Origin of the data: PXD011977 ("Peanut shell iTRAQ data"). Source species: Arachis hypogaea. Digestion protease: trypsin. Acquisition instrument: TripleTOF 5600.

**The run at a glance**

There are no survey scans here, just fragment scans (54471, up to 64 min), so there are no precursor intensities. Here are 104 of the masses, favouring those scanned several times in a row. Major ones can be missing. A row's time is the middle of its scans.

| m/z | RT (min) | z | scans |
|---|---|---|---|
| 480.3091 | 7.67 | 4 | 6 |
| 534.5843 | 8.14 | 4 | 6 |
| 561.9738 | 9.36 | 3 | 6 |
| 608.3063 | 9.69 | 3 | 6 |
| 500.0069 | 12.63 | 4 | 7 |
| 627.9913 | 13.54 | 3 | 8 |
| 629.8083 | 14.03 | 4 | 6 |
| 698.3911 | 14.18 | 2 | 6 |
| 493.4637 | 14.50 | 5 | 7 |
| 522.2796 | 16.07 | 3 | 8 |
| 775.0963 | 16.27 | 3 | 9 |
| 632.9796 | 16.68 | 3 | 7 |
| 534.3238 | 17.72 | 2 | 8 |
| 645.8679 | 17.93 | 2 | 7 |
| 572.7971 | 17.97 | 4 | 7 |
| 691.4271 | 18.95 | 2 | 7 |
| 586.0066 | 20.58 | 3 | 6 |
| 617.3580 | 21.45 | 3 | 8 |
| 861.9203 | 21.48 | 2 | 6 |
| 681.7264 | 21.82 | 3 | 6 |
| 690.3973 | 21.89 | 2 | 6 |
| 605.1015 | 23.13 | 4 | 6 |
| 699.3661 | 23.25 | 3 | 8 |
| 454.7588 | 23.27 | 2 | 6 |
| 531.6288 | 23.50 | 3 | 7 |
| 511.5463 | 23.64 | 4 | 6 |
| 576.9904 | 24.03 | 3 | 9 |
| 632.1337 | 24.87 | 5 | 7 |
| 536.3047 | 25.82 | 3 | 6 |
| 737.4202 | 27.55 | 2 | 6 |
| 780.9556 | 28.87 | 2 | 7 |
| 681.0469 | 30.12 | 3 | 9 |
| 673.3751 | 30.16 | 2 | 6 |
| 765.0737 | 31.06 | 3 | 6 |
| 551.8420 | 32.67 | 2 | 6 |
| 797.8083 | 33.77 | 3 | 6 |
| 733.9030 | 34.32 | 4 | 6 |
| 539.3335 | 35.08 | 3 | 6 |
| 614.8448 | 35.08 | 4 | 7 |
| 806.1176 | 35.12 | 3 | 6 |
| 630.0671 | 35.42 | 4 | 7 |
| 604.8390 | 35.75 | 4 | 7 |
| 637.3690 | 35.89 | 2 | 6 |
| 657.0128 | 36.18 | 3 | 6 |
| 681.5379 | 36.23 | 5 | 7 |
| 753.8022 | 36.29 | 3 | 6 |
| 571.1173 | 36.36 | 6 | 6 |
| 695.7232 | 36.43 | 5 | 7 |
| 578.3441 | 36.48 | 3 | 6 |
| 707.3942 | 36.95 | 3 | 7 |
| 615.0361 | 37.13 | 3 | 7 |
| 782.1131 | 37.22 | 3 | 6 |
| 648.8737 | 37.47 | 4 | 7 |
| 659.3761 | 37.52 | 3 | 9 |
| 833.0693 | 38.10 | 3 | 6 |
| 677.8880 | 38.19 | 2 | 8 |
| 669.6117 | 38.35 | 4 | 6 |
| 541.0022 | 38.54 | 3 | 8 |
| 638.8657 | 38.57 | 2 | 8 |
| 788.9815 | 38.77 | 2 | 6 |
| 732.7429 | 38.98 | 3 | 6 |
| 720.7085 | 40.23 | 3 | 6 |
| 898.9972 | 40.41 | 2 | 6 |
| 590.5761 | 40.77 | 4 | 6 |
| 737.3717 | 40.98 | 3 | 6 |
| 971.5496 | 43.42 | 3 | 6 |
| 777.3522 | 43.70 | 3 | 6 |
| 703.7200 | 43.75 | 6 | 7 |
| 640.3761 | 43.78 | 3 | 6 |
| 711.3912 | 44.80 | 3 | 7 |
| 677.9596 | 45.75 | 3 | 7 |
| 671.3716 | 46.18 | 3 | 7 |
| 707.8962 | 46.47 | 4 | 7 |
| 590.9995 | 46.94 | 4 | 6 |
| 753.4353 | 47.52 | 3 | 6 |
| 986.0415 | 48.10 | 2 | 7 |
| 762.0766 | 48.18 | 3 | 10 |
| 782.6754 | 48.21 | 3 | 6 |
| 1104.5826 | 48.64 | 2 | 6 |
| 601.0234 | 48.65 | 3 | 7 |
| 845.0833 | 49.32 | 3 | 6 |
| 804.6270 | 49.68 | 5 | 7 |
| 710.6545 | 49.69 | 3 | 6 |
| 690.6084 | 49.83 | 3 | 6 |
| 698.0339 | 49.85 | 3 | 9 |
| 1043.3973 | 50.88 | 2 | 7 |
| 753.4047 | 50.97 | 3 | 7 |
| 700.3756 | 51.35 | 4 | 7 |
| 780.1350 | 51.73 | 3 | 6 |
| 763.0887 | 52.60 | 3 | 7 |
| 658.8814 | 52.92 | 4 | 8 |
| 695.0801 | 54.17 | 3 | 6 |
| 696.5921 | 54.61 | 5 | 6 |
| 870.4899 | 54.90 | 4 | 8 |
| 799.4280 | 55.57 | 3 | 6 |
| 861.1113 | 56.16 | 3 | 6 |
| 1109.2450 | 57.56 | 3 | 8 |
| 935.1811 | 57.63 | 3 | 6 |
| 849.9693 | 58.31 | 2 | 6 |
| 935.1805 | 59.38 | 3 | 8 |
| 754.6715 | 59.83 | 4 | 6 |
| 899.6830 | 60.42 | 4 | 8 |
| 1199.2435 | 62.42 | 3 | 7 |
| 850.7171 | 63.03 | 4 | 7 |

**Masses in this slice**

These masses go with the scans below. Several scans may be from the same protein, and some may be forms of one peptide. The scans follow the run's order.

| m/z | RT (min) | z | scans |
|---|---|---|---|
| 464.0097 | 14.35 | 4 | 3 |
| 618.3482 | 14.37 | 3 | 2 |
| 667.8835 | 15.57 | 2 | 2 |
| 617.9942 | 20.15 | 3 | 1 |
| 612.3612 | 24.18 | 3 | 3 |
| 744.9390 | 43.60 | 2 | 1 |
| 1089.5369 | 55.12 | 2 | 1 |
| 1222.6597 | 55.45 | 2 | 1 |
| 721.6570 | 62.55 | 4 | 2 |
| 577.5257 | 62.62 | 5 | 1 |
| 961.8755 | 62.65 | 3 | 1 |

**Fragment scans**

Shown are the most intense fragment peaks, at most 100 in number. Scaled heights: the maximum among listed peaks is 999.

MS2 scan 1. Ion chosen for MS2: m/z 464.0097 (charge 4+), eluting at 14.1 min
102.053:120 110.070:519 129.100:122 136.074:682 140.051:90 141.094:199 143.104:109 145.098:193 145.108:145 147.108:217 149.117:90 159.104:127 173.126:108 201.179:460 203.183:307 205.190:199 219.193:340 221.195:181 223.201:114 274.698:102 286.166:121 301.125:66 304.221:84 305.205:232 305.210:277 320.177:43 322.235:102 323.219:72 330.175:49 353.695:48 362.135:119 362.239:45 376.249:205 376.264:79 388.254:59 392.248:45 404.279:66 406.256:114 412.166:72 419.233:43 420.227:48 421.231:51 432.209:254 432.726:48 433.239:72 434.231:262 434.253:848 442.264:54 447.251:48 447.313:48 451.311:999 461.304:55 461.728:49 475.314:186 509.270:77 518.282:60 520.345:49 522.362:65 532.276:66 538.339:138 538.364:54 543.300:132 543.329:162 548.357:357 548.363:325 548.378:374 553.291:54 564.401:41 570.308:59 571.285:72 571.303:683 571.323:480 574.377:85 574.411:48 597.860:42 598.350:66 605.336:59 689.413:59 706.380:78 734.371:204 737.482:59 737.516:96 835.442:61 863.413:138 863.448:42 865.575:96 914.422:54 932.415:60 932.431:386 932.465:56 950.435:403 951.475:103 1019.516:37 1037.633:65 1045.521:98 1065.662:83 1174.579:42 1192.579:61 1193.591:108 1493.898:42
Interpreted peaks: 451.311 is y1; 548.378 is y2; 434.253 is b1; 571.323 is b2; 286.166 is b2 2+; 734.371 is b3; 863.413 is b4; 432.209 is b4 2+; 950.435 is b5; 532.276 is b6 2+; 1192.579 is b7; 932.431 is b5-H2O; 1045.521 is b6-H2O; 1174.579 is b7-H2O; 406.256 is a1; 543.329 is a2; 706.380 is a3; 102.053 is imm(E); 110.070 is imm(H); 136.074 is imm(Y); 305.210 is whole tag
Rank 1: (itraq8)-EHYESIEIPK(itraq8)
Confidence: high, 99%
Protein: ATP synthase subunit d, mitochondrial (Ahy_A09g041504, A0A444XT34)

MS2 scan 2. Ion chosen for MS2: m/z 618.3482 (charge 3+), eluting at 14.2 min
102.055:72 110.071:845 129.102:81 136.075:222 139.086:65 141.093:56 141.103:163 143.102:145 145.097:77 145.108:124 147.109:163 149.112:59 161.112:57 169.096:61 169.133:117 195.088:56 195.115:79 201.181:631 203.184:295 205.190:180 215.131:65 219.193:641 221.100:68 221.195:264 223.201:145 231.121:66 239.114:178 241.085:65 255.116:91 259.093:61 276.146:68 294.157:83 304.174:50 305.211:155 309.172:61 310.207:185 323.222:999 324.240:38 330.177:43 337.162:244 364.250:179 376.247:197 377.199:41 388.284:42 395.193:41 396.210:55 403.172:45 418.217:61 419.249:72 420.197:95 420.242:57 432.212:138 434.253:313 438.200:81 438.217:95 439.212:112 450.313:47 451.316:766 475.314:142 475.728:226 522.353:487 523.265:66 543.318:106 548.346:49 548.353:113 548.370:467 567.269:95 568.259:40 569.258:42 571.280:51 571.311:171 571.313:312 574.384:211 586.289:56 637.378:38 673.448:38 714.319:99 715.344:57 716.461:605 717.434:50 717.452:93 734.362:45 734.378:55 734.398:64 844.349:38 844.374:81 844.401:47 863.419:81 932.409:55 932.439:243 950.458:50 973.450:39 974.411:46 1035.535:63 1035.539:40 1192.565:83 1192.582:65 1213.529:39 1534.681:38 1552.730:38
The same neutral mass as scan 1, at another charge and at about the same time. Shared peaks include that scan's b1, b2, b3, b4, b4 2+, b7, y1 and y2.
Interpreted peaks: 451.316 is y1; 548.370 is y2; 434.253 is b1; 571.313 is b2; 734.378 is b3; 863.419 is b4; 432.212 is b4 2+; 950.458 is b5; 475.728 is b5 2+; 1192.582 is b7; 932.439 is b5-H2O; 523.265 is b6-H2O 2+; 543.318 is a2; 102.055 is imm(E); 110.071 is imm(H); 136.075 is imm(Y); 305.211 is whole tag
Rank 1: (itraq8)-EHYESIEIPK(itraq8)
Confidence: high, 99%
Protein: ATP synthase subunit d, mitochondrial (Ahy_A09g041504, A0A444XT34)

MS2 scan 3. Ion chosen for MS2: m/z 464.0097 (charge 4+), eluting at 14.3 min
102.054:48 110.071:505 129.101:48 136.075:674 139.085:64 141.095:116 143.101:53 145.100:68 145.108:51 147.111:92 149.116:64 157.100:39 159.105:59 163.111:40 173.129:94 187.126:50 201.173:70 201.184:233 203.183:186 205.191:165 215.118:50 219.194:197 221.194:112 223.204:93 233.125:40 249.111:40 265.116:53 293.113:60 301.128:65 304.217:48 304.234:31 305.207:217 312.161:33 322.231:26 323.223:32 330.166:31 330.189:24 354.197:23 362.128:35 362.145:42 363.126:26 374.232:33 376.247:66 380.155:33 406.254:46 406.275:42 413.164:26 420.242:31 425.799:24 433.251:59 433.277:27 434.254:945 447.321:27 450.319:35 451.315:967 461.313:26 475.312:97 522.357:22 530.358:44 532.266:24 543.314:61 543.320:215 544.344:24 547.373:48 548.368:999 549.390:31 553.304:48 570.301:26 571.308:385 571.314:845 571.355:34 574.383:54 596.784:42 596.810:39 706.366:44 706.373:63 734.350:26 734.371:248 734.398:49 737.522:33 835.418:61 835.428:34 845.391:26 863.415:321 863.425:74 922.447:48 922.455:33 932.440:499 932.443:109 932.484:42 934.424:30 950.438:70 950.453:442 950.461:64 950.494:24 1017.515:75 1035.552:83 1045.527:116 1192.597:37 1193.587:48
The same precursor as scan 1 and at about the same time. Recurring here: that scan's b2, b3, b4, b5, b6 2+, b7, y1 and y2.
Interpreted peaks: 451.315 is y1; 548.368 is y2; 434.254 is b1; 571.314 is b2; 734.371 is b3; 863.425 is b4; 950.453 is b5; 532.266 is b6 2+; 1192.597 is b7; 596.784 is b7 2+; 530.358 is y2-H2O; 553.304 is b2-H2O; 932.440 is b5-H2O; 1045.527 is b6-H2O; 406.254 is a1; 543.320 is a2; 706.373 is a3; 835.418 is a4; 922.455 is a5; 265.116 is int. YE-CO; 293.113 is int. YE; 301.128 is int. HY; 330.166 is int. ESI; 102.054 is imm(E); 110.071 is imm(H); 136.075 is imm(Y)
Rank 1: (itraq8)-EHYESIEIPK(itraq8)
Confidence: high, 99%
Protein: ATP synthase subunit d, mitochondrial (Ahy_A09g041504, A0A444XT34)

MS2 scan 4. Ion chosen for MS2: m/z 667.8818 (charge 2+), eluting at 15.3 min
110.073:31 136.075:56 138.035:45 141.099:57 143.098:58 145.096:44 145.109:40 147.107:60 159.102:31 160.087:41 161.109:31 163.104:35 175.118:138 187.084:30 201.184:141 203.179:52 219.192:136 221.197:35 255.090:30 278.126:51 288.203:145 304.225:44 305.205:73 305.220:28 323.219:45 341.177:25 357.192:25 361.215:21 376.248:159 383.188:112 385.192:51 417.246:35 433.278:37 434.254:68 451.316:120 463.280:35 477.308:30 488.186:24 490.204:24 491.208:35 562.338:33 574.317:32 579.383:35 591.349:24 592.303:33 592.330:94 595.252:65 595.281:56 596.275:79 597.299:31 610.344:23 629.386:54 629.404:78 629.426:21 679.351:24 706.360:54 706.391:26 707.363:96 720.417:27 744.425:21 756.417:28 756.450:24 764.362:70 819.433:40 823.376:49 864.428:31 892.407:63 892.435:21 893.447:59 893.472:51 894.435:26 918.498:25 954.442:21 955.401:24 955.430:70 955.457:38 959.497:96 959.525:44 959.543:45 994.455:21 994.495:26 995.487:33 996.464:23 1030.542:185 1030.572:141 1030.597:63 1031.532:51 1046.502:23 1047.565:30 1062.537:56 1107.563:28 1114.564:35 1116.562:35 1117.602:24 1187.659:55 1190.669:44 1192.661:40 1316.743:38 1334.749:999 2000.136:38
Interpreted peaks: 175.118 is y1; 288.203 is y2; 417.246 is y3; 629.404 is y5; 744.425 is y6; 959.525 is y9; 376.248 is b1; 463.280 is b2; 591.349 is b4; 706.360 is b5; 1047.565 is b8; 1334.749 is precursor
Rank 1: (itraq8)-ASGADLVEIR
Confidence: fairly high, 90%
Protein: Uncharacterized protein (Ahy_A03g011677, A0A445DRF1)

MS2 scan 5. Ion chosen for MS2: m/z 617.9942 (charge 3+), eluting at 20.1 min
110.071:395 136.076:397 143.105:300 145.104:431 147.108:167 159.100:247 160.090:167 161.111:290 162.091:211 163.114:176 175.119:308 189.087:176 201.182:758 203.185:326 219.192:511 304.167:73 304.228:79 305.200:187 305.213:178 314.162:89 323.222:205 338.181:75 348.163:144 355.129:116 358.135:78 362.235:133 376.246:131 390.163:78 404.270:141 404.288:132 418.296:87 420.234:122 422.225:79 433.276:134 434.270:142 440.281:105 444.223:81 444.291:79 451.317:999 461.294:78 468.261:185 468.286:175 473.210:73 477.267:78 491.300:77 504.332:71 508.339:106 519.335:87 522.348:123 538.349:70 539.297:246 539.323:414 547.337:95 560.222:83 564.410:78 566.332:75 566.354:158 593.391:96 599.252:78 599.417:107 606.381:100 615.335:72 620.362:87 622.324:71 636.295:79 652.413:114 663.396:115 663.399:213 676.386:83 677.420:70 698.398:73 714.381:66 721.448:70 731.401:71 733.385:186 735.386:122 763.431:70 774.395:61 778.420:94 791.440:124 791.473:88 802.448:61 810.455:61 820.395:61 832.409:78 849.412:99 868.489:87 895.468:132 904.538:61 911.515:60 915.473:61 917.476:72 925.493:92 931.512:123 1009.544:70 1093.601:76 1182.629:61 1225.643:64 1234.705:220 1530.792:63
Interpreted peaks: 451.317 is y1; 566.354 is y2; 663.399 is y3; 778.420 is y4; 539.323 is b2; 868.489 is b5; 925.493 is b6; 440.281 is a1; 136.076 is imm(Y); 305.213 is whole tag
Rank 1: (itraq8)-YAISEGFDPDK(itraq8) as its M+2 isotope
Confidence: high, 98%
Protein: 4-hydroxy-3-methylbut-2-enyl diphosphate reductase (Ahy_B03g068148, A0A445A8U5)

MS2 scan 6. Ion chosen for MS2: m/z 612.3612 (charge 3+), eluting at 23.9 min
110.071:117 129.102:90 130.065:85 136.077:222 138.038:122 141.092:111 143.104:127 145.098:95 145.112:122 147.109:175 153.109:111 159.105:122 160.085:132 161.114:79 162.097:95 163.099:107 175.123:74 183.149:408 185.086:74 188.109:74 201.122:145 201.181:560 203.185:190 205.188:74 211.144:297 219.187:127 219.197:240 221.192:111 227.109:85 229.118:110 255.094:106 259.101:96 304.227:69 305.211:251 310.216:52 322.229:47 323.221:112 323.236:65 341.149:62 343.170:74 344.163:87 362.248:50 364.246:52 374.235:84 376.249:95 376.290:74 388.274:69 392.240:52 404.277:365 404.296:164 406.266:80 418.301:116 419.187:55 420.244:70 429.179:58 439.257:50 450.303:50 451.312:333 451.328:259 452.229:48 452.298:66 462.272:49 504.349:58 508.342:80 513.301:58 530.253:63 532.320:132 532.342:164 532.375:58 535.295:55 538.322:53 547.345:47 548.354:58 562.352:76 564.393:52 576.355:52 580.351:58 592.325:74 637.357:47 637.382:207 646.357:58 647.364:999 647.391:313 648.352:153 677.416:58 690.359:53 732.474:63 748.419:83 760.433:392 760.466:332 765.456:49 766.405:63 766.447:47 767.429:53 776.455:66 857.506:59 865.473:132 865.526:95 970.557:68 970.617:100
Interpreted peaks: 451.312 is y1; 580.351 is y2; 637.382 is y3; 538.322 is y7 2+; 404.277 is b1; 532.342 is b2; 647.364 is b3; 760.466 is b4; 857.506 is b5; 562.352 is y2-H2O; 748.419 is y4-H2O; 376.290 is a1; 504.349 is a2; 439.257 is int. DIPI; 305.211 is whole tag
Rank 1: (itraq8)-VQDIPIVEGEK(itraq8)
Confidence: high, 99%
Protein: 4-hydroxy-3-methylbut-2-enyl diphosphate reductase (Ahy_B03g068148, A0A445A8U5)

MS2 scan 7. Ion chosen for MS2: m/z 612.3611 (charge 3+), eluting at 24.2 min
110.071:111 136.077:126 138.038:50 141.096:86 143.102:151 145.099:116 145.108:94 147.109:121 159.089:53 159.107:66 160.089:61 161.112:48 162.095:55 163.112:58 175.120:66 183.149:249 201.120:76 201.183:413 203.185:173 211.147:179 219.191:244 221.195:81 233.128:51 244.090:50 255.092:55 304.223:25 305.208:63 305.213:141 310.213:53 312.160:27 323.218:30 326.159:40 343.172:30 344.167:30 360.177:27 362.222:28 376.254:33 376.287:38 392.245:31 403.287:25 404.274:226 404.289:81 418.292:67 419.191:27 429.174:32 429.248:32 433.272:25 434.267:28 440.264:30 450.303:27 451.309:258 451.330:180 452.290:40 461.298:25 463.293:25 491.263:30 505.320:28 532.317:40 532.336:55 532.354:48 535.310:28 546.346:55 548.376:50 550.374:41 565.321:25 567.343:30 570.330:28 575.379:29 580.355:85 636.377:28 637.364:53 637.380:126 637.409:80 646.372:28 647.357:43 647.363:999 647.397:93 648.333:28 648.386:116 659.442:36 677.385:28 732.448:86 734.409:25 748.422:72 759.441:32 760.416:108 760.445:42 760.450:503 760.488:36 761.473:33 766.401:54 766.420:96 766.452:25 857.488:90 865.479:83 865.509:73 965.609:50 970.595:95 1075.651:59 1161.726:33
Same precursor as scan 6 and at about the same time. Recurring here: scan 6's b1, b2, b3, b4, b5, y1, y2 and y3.
Interpreted peaks: 451.309 is y1; 580.355 is y2; 637.380 is y3; 766.420 is y4; 865.479 is y5; 1075.651 is y7; 404.274 is b1; 532.336 is b2; 647.363 is b3; 760.450 is b4; 857.488 is b5; 970.595 is b6; 748.422 is y4-H2O; 376.287 is a1; 732.448 is a4; 310.213 is int. PIV; 305.213 is whole tag
Rank 1: (itraq8)-VQDIPIVEGEK(itraq8)
Confidence: high, 99%
Protein: 4-hydroxy-3-methylbut-2-enyl diphosphate reductase (Ahy_B03g068148, A0A445A8U5)

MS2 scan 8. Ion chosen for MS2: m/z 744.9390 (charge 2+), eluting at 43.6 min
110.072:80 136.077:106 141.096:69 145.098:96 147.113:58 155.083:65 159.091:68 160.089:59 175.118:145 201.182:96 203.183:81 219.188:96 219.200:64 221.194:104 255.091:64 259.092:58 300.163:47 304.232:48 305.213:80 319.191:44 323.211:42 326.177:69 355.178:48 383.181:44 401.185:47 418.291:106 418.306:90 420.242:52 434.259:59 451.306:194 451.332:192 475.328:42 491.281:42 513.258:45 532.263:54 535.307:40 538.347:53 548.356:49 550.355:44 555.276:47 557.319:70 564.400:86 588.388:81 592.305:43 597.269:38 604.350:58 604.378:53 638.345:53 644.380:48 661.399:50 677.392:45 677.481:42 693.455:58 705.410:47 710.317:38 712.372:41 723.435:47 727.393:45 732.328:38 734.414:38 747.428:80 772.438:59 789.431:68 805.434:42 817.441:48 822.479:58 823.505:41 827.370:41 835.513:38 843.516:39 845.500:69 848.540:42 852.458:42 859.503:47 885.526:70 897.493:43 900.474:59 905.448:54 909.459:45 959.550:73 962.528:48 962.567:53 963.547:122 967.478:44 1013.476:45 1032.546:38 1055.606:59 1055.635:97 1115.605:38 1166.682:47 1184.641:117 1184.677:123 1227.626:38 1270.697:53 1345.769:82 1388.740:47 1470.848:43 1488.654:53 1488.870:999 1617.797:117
Interpreted peaks: 175.118 is y1; 644.380 is y5; 772.438 is y6; 885.526 is y7; 1055.635 is y9; 434.259 is b1; 491.281 is b2; 845.500 is b5; 401.185 is y3-NH3; 305.213 is whole tag
Rank 1: (itraq8)-EGLLQLLQDR
Confidence: fairly high, 90%
Protein: NADPH:adrenodoxin oxidoreductase, mitochondrial (Ahy_A03g014414, A0A445DXL1)

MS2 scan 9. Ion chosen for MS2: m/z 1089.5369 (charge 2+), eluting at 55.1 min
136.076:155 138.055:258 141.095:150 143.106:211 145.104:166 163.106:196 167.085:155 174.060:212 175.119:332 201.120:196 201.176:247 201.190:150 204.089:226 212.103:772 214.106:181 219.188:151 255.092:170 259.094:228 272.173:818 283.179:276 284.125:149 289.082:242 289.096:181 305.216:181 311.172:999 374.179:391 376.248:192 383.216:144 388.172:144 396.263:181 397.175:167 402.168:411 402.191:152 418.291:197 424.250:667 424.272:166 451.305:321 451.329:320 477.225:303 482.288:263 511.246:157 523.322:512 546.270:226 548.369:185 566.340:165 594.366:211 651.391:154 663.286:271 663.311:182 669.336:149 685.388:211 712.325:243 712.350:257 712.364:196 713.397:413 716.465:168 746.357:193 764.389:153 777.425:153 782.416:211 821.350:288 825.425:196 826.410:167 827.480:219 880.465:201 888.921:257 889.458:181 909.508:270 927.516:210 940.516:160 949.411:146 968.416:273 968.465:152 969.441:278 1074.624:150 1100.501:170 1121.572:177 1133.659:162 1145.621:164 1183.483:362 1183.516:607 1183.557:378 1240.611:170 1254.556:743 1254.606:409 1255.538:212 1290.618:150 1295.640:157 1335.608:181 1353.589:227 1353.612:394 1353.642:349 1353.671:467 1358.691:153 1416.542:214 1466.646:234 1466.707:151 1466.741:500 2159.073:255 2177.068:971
Interpreted peaks: 175.119 is y1; 477.225 is y5; 663.286 is y7; 821.350 is y9; 968.416 is y10; 1183.516 is y12; 1254.556 is y13; 1353.612 is y14; 1466.707 is y15; 888.921 is y18 2+; 174.060 is b1; 289.082 is b2; 402.168 is b3; 712.325 is b6; 825.425 is b7; 402.191 is y4-H2O; 1335.608 is y14-H2O; 374.179 is a3; 311.172 is int. PNV; 424.250 is int. IPNV; 523.322 is int. PNVLV
Rank 1: (ac)-MDIPNVLVASQFSAGEGGGMR
Confidence: fairly high, 90%
Protein: Uncharacterized protein (Ahy_A03g011677, A0A445DRF1)

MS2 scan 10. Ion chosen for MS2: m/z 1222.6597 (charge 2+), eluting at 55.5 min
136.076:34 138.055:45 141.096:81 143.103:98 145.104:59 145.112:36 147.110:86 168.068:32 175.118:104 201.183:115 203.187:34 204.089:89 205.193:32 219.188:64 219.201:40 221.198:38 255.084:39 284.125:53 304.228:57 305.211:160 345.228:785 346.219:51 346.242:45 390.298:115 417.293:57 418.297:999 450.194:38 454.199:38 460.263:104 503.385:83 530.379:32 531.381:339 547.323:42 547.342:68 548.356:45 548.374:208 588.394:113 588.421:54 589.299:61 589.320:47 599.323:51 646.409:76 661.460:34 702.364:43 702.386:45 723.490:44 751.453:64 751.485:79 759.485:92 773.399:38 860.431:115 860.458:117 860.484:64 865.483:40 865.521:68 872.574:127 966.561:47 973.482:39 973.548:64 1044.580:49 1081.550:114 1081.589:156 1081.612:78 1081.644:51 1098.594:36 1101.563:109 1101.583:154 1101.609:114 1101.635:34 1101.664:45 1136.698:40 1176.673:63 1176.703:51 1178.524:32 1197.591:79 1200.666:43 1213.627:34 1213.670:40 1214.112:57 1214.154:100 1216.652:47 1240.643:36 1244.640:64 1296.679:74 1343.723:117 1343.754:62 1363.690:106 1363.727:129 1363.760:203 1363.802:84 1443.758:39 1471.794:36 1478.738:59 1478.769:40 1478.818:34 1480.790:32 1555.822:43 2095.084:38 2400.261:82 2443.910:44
Interpreted peaks: 175.118 is y1; 345.228 is y3; 460.263 is y4; 589.299 is y5; 702.386 is y6; 860.458 is y8; 973.548 is y9; 1044.580 is y10; 1101.583 is y11; 1200.666 is y12; 1363.727 is y13; 1478.738 is y14; 418.297 is b1; 531.381 is b2; 588.394 is b3; 751.453 is b4; 865.521 is b5; 966.561 is b6; 1081.589 is b7; 1244.640 is b8; 1343.723 is b9; 1471.794 is b11; 390.298 is a1; 503.385 is a2; 1216.652 is a8; 1213.627 is precursor-H2O 2+; 1214.154 is precursor-NH3 2+; 136.076 is imm(Y)
Rank 1: (itraq8)-LIGYNTDYVGAISAIEDGLR
Confidence: high, 99%
Protein: Uncharacterized protein (Ahy_A03g011677, A0A445DRF1)

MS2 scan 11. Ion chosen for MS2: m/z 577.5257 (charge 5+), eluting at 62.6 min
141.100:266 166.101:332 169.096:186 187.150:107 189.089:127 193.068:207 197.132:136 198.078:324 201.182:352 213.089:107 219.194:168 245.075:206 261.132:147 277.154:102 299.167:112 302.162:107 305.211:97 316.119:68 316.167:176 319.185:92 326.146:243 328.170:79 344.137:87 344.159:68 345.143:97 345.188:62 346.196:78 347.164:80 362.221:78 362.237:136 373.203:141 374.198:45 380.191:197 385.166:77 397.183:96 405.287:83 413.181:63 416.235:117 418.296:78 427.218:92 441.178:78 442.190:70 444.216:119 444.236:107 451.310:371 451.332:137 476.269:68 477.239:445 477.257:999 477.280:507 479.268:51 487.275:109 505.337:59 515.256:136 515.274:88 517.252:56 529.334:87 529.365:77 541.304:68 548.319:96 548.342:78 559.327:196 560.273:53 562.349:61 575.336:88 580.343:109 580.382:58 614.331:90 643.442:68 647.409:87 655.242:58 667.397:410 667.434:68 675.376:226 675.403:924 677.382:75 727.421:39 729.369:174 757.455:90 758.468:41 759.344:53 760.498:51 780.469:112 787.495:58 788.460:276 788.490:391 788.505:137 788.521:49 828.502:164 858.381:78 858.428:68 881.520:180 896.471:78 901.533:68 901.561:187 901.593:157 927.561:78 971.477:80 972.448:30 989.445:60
Interpreted peaks: 451.310 is y1; 667.397 is y3; 780.469 is y4; 881.520 is y5; 362.237 is b1; 477.257 is b2; 675.403 is b4; 788.490 is b5; 901.561 is b6; 562.349 is y2-H2O; 548.342 is a3; 316.167 is int. PAF; 515.256 is int. PAFGAA; 305.211 is whole tag
Rank 1: (itraq8)-GDVVILPAFGAAVDEMLTLSEK(itraq8)
Confidence: fairly high, 90%
Protein: 4-hydroxy-3-methylbut-2-enyl diphosphate reductase (Ahy_B03g068148, A0A445A8U5)

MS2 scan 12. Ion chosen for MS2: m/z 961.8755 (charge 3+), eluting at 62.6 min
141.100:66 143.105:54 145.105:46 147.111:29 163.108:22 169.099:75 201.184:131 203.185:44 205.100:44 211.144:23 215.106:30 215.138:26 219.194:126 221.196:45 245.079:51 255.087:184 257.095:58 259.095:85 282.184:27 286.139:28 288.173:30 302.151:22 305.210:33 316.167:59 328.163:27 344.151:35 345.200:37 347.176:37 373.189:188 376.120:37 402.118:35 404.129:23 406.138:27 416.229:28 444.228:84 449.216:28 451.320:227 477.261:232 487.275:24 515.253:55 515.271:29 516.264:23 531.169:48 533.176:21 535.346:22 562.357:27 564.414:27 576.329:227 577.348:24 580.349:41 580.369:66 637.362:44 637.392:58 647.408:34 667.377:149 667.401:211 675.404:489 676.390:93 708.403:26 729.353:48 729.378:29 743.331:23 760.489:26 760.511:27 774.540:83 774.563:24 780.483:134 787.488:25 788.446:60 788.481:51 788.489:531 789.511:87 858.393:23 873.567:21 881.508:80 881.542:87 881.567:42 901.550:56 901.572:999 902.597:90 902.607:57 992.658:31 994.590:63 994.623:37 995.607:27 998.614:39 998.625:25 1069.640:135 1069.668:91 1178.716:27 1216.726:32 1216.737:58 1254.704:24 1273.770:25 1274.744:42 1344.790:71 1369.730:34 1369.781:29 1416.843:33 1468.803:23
Same neutral mass as scan 11, in a different charge state and at about the same time. Recurring here: scan 11's b2, b4, b5, b6, y1, y3, y4 and y5.
Interpreted peaks: 451.320 is y1; 580.369 is y2; 667.401 is y3; 780.483 is y4; 881.508 is y5; 994.623 is y6; 1254.704 is y8; 1369.730 is y9; 1468.803 is y10; 477.261 is b2; 576.329 is b3; 675.404 is b4; 788.481 is b5; 901.572 is b6; 998.614 is b7; 1069.668 is b8; 1216.726 is b9; 1273.770 is b10; 1344.790 is b11; 562.357 is y2-H2O; 647.408 is a4; 760.489 is a5; 169.099 is int. PA; 205.100 is int. FG; 211.144 is int. LP; 215.106 is int. DV; 245.079 is int. DE; 282.184 is int. LPA; 316.167 is int. PAF; 347.176 is int. AFGA; 373.189 is int. PAFG; 376.120 is int. DEM; 444.228 is int. PAFGA
Rank 1: (itraq8)-GDVVILPAFGAAVDEMLTLSEK(itraq8)
Confidence: high, 99%
Protein: 4-hydroxy-3-methylbut-2-enyl diphosphate reductase (Ahy_B03g068148, A0A445A8U5)

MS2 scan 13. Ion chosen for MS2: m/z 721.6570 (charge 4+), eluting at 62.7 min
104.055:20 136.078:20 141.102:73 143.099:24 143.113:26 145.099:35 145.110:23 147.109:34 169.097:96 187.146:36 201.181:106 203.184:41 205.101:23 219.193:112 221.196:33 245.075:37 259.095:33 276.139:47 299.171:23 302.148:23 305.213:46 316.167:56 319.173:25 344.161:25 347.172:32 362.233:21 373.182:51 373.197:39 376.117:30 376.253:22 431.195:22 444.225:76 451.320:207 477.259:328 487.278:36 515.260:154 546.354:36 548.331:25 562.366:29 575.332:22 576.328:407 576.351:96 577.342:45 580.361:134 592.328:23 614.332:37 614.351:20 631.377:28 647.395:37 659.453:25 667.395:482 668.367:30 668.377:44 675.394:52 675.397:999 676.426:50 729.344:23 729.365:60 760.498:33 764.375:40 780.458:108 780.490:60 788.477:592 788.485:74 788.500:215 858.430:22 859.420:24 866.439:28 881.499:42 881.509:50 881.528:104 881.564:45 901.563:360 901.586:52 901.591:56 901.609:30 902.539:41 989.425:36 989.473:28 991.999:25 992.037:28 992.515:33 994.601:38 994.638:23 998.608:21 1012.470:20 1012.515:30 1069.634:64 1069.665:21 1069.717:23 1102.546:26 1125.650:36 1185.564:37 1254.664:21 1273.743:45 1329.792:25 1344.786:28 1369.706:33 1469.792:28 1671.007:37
Same neutral mass as scan 12, in a different charge state and at about the same time. Recurring here: that scan's b11, y1, y2, y3, y4, y5, y6 and y9.
Interpreted peaks: 451.320 is y1; 580.361 is y2; 667.395 is y3; 780.490 is y4; 881.528 is y5; 994.601 is y6; 1125.650 is y7; 1369.706 is y9; 992.037 is y16 2+; 362.233 is b1; 477.259 is b2; 576.328 is b3; 675.397 is b4; 788.485 is b5; 901.563 is b6; 998.608 is b7; 1069.665 is b8; 1273.743 is b10; 1344.786 is b11; 548.331 is a3; 141.102 is int. PA-CO; 169.097 is int. PA; 245.075 is int. DE; 299.171 is int. GAAV; 316.167 is int. PAF; 347.172 is int. AFGA; 376.117 is int. DEM; 444.225 is int. PAFGA; 515.260 is int. PAFGAA; 104.055 is imm(M); 305.213 is whole tag
Rank 1: (itraq8)-GDVVILPAFGAAVDEMLTLSEK(itraq8)
Confidence: high, 99%
Protein: 4-hydroxy-3-methylbut-2-enyl diphosphate reductase (Ahy_B03g068148, A0A445A8U5)

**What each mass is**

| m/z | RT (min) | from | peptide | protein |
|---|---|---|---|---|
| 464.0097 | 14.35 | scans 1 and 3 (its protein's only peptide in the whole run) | (itraq8)-EHYESIEIPK(itraq8) | ATP synthase subunit d, mitochondrial (A0A444XT34) (rests on one peptide) |
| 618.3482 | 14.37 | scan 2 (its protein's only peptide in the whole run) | (itraq8)-EHYESIEIPK(itraq8) | ATP synthase subunit d, mitochondrial (A0A444XT34) (rests on one peptide) |
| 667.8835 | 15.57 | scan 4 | (itraq8)-ASGADLVEIR | Uncharacterized protein (A0A445DRF1) |
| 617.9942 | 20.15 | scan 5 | (itraq8)-YAISEGFDPDK(itraq8) as its M+2 isotope | 4-hydroxy-3-methylbut-2-enyl diphosphate reductase (A0A445A8U5) |
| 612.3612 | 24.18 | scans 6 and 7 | (itraq8)-VQDIPIVEGEK(itraq8) | 4-hydroxy-3-methylbut-2-enyl diphosphate reductase (A0A445A8U5) |
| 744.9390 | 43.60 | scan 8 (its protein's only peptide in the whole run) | (itraq8)-EGLLQLLQDR | NADPH:adrenodoxin oxidoreductase, mitochondrial (A0A445DXL1) (rests on one peptide) |
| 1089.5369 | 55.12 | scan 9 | (ac)-MDIPNVLVASQFSAGEGGGMR | Uncharacterized protein (A0A445DRF1) |
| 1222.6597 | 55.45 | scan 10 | (itraq8)-LIGYNTDYVGAISAIEDGLR | Uncharacterized protein (A0A445DRF1) |
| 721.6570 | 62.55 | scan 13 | (itraq8)-GDVVILPAFGAAVDEMLTLSEK(itraq8) | 4-hydroxy-3-methylbut-2-enyl diphosphate reductase (A0A445A8U5) |
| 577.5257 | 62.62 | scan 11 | (itraq8)-GDVVILPAFGAAVDEMLTLSEK(itraq8) | 4-hydroxy-3-methylbut-2-enyl diphosphate reductase (A0A445A8U5) |
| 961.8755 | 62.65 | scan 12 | (itraq8)-GDVVILPAFGAAVDEMLTLSEK(itraq8) | 4-hydroxy-3-methylbut-2-enyl diphosphate reductase (A0A445A8U5) |

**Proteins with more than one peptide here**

- Scans 4, 9 and 10: 3 peptides of Uncharacterized protein (Ahy_A03g011677, A0A445DRF1). These scans cover residues 1-21, 48-57 and 419-438 of its 917 residues.
- Scans 5, 6, 7, 11, 12 and 13: 3 peptides of 4-hydroxy-3-methylbut-2-enyl diphosphate reductase (Ahy_B03g068148, A0A445A8U5). These scans cover residues 162-172, 180-201 and 288-298 of its 861 residues.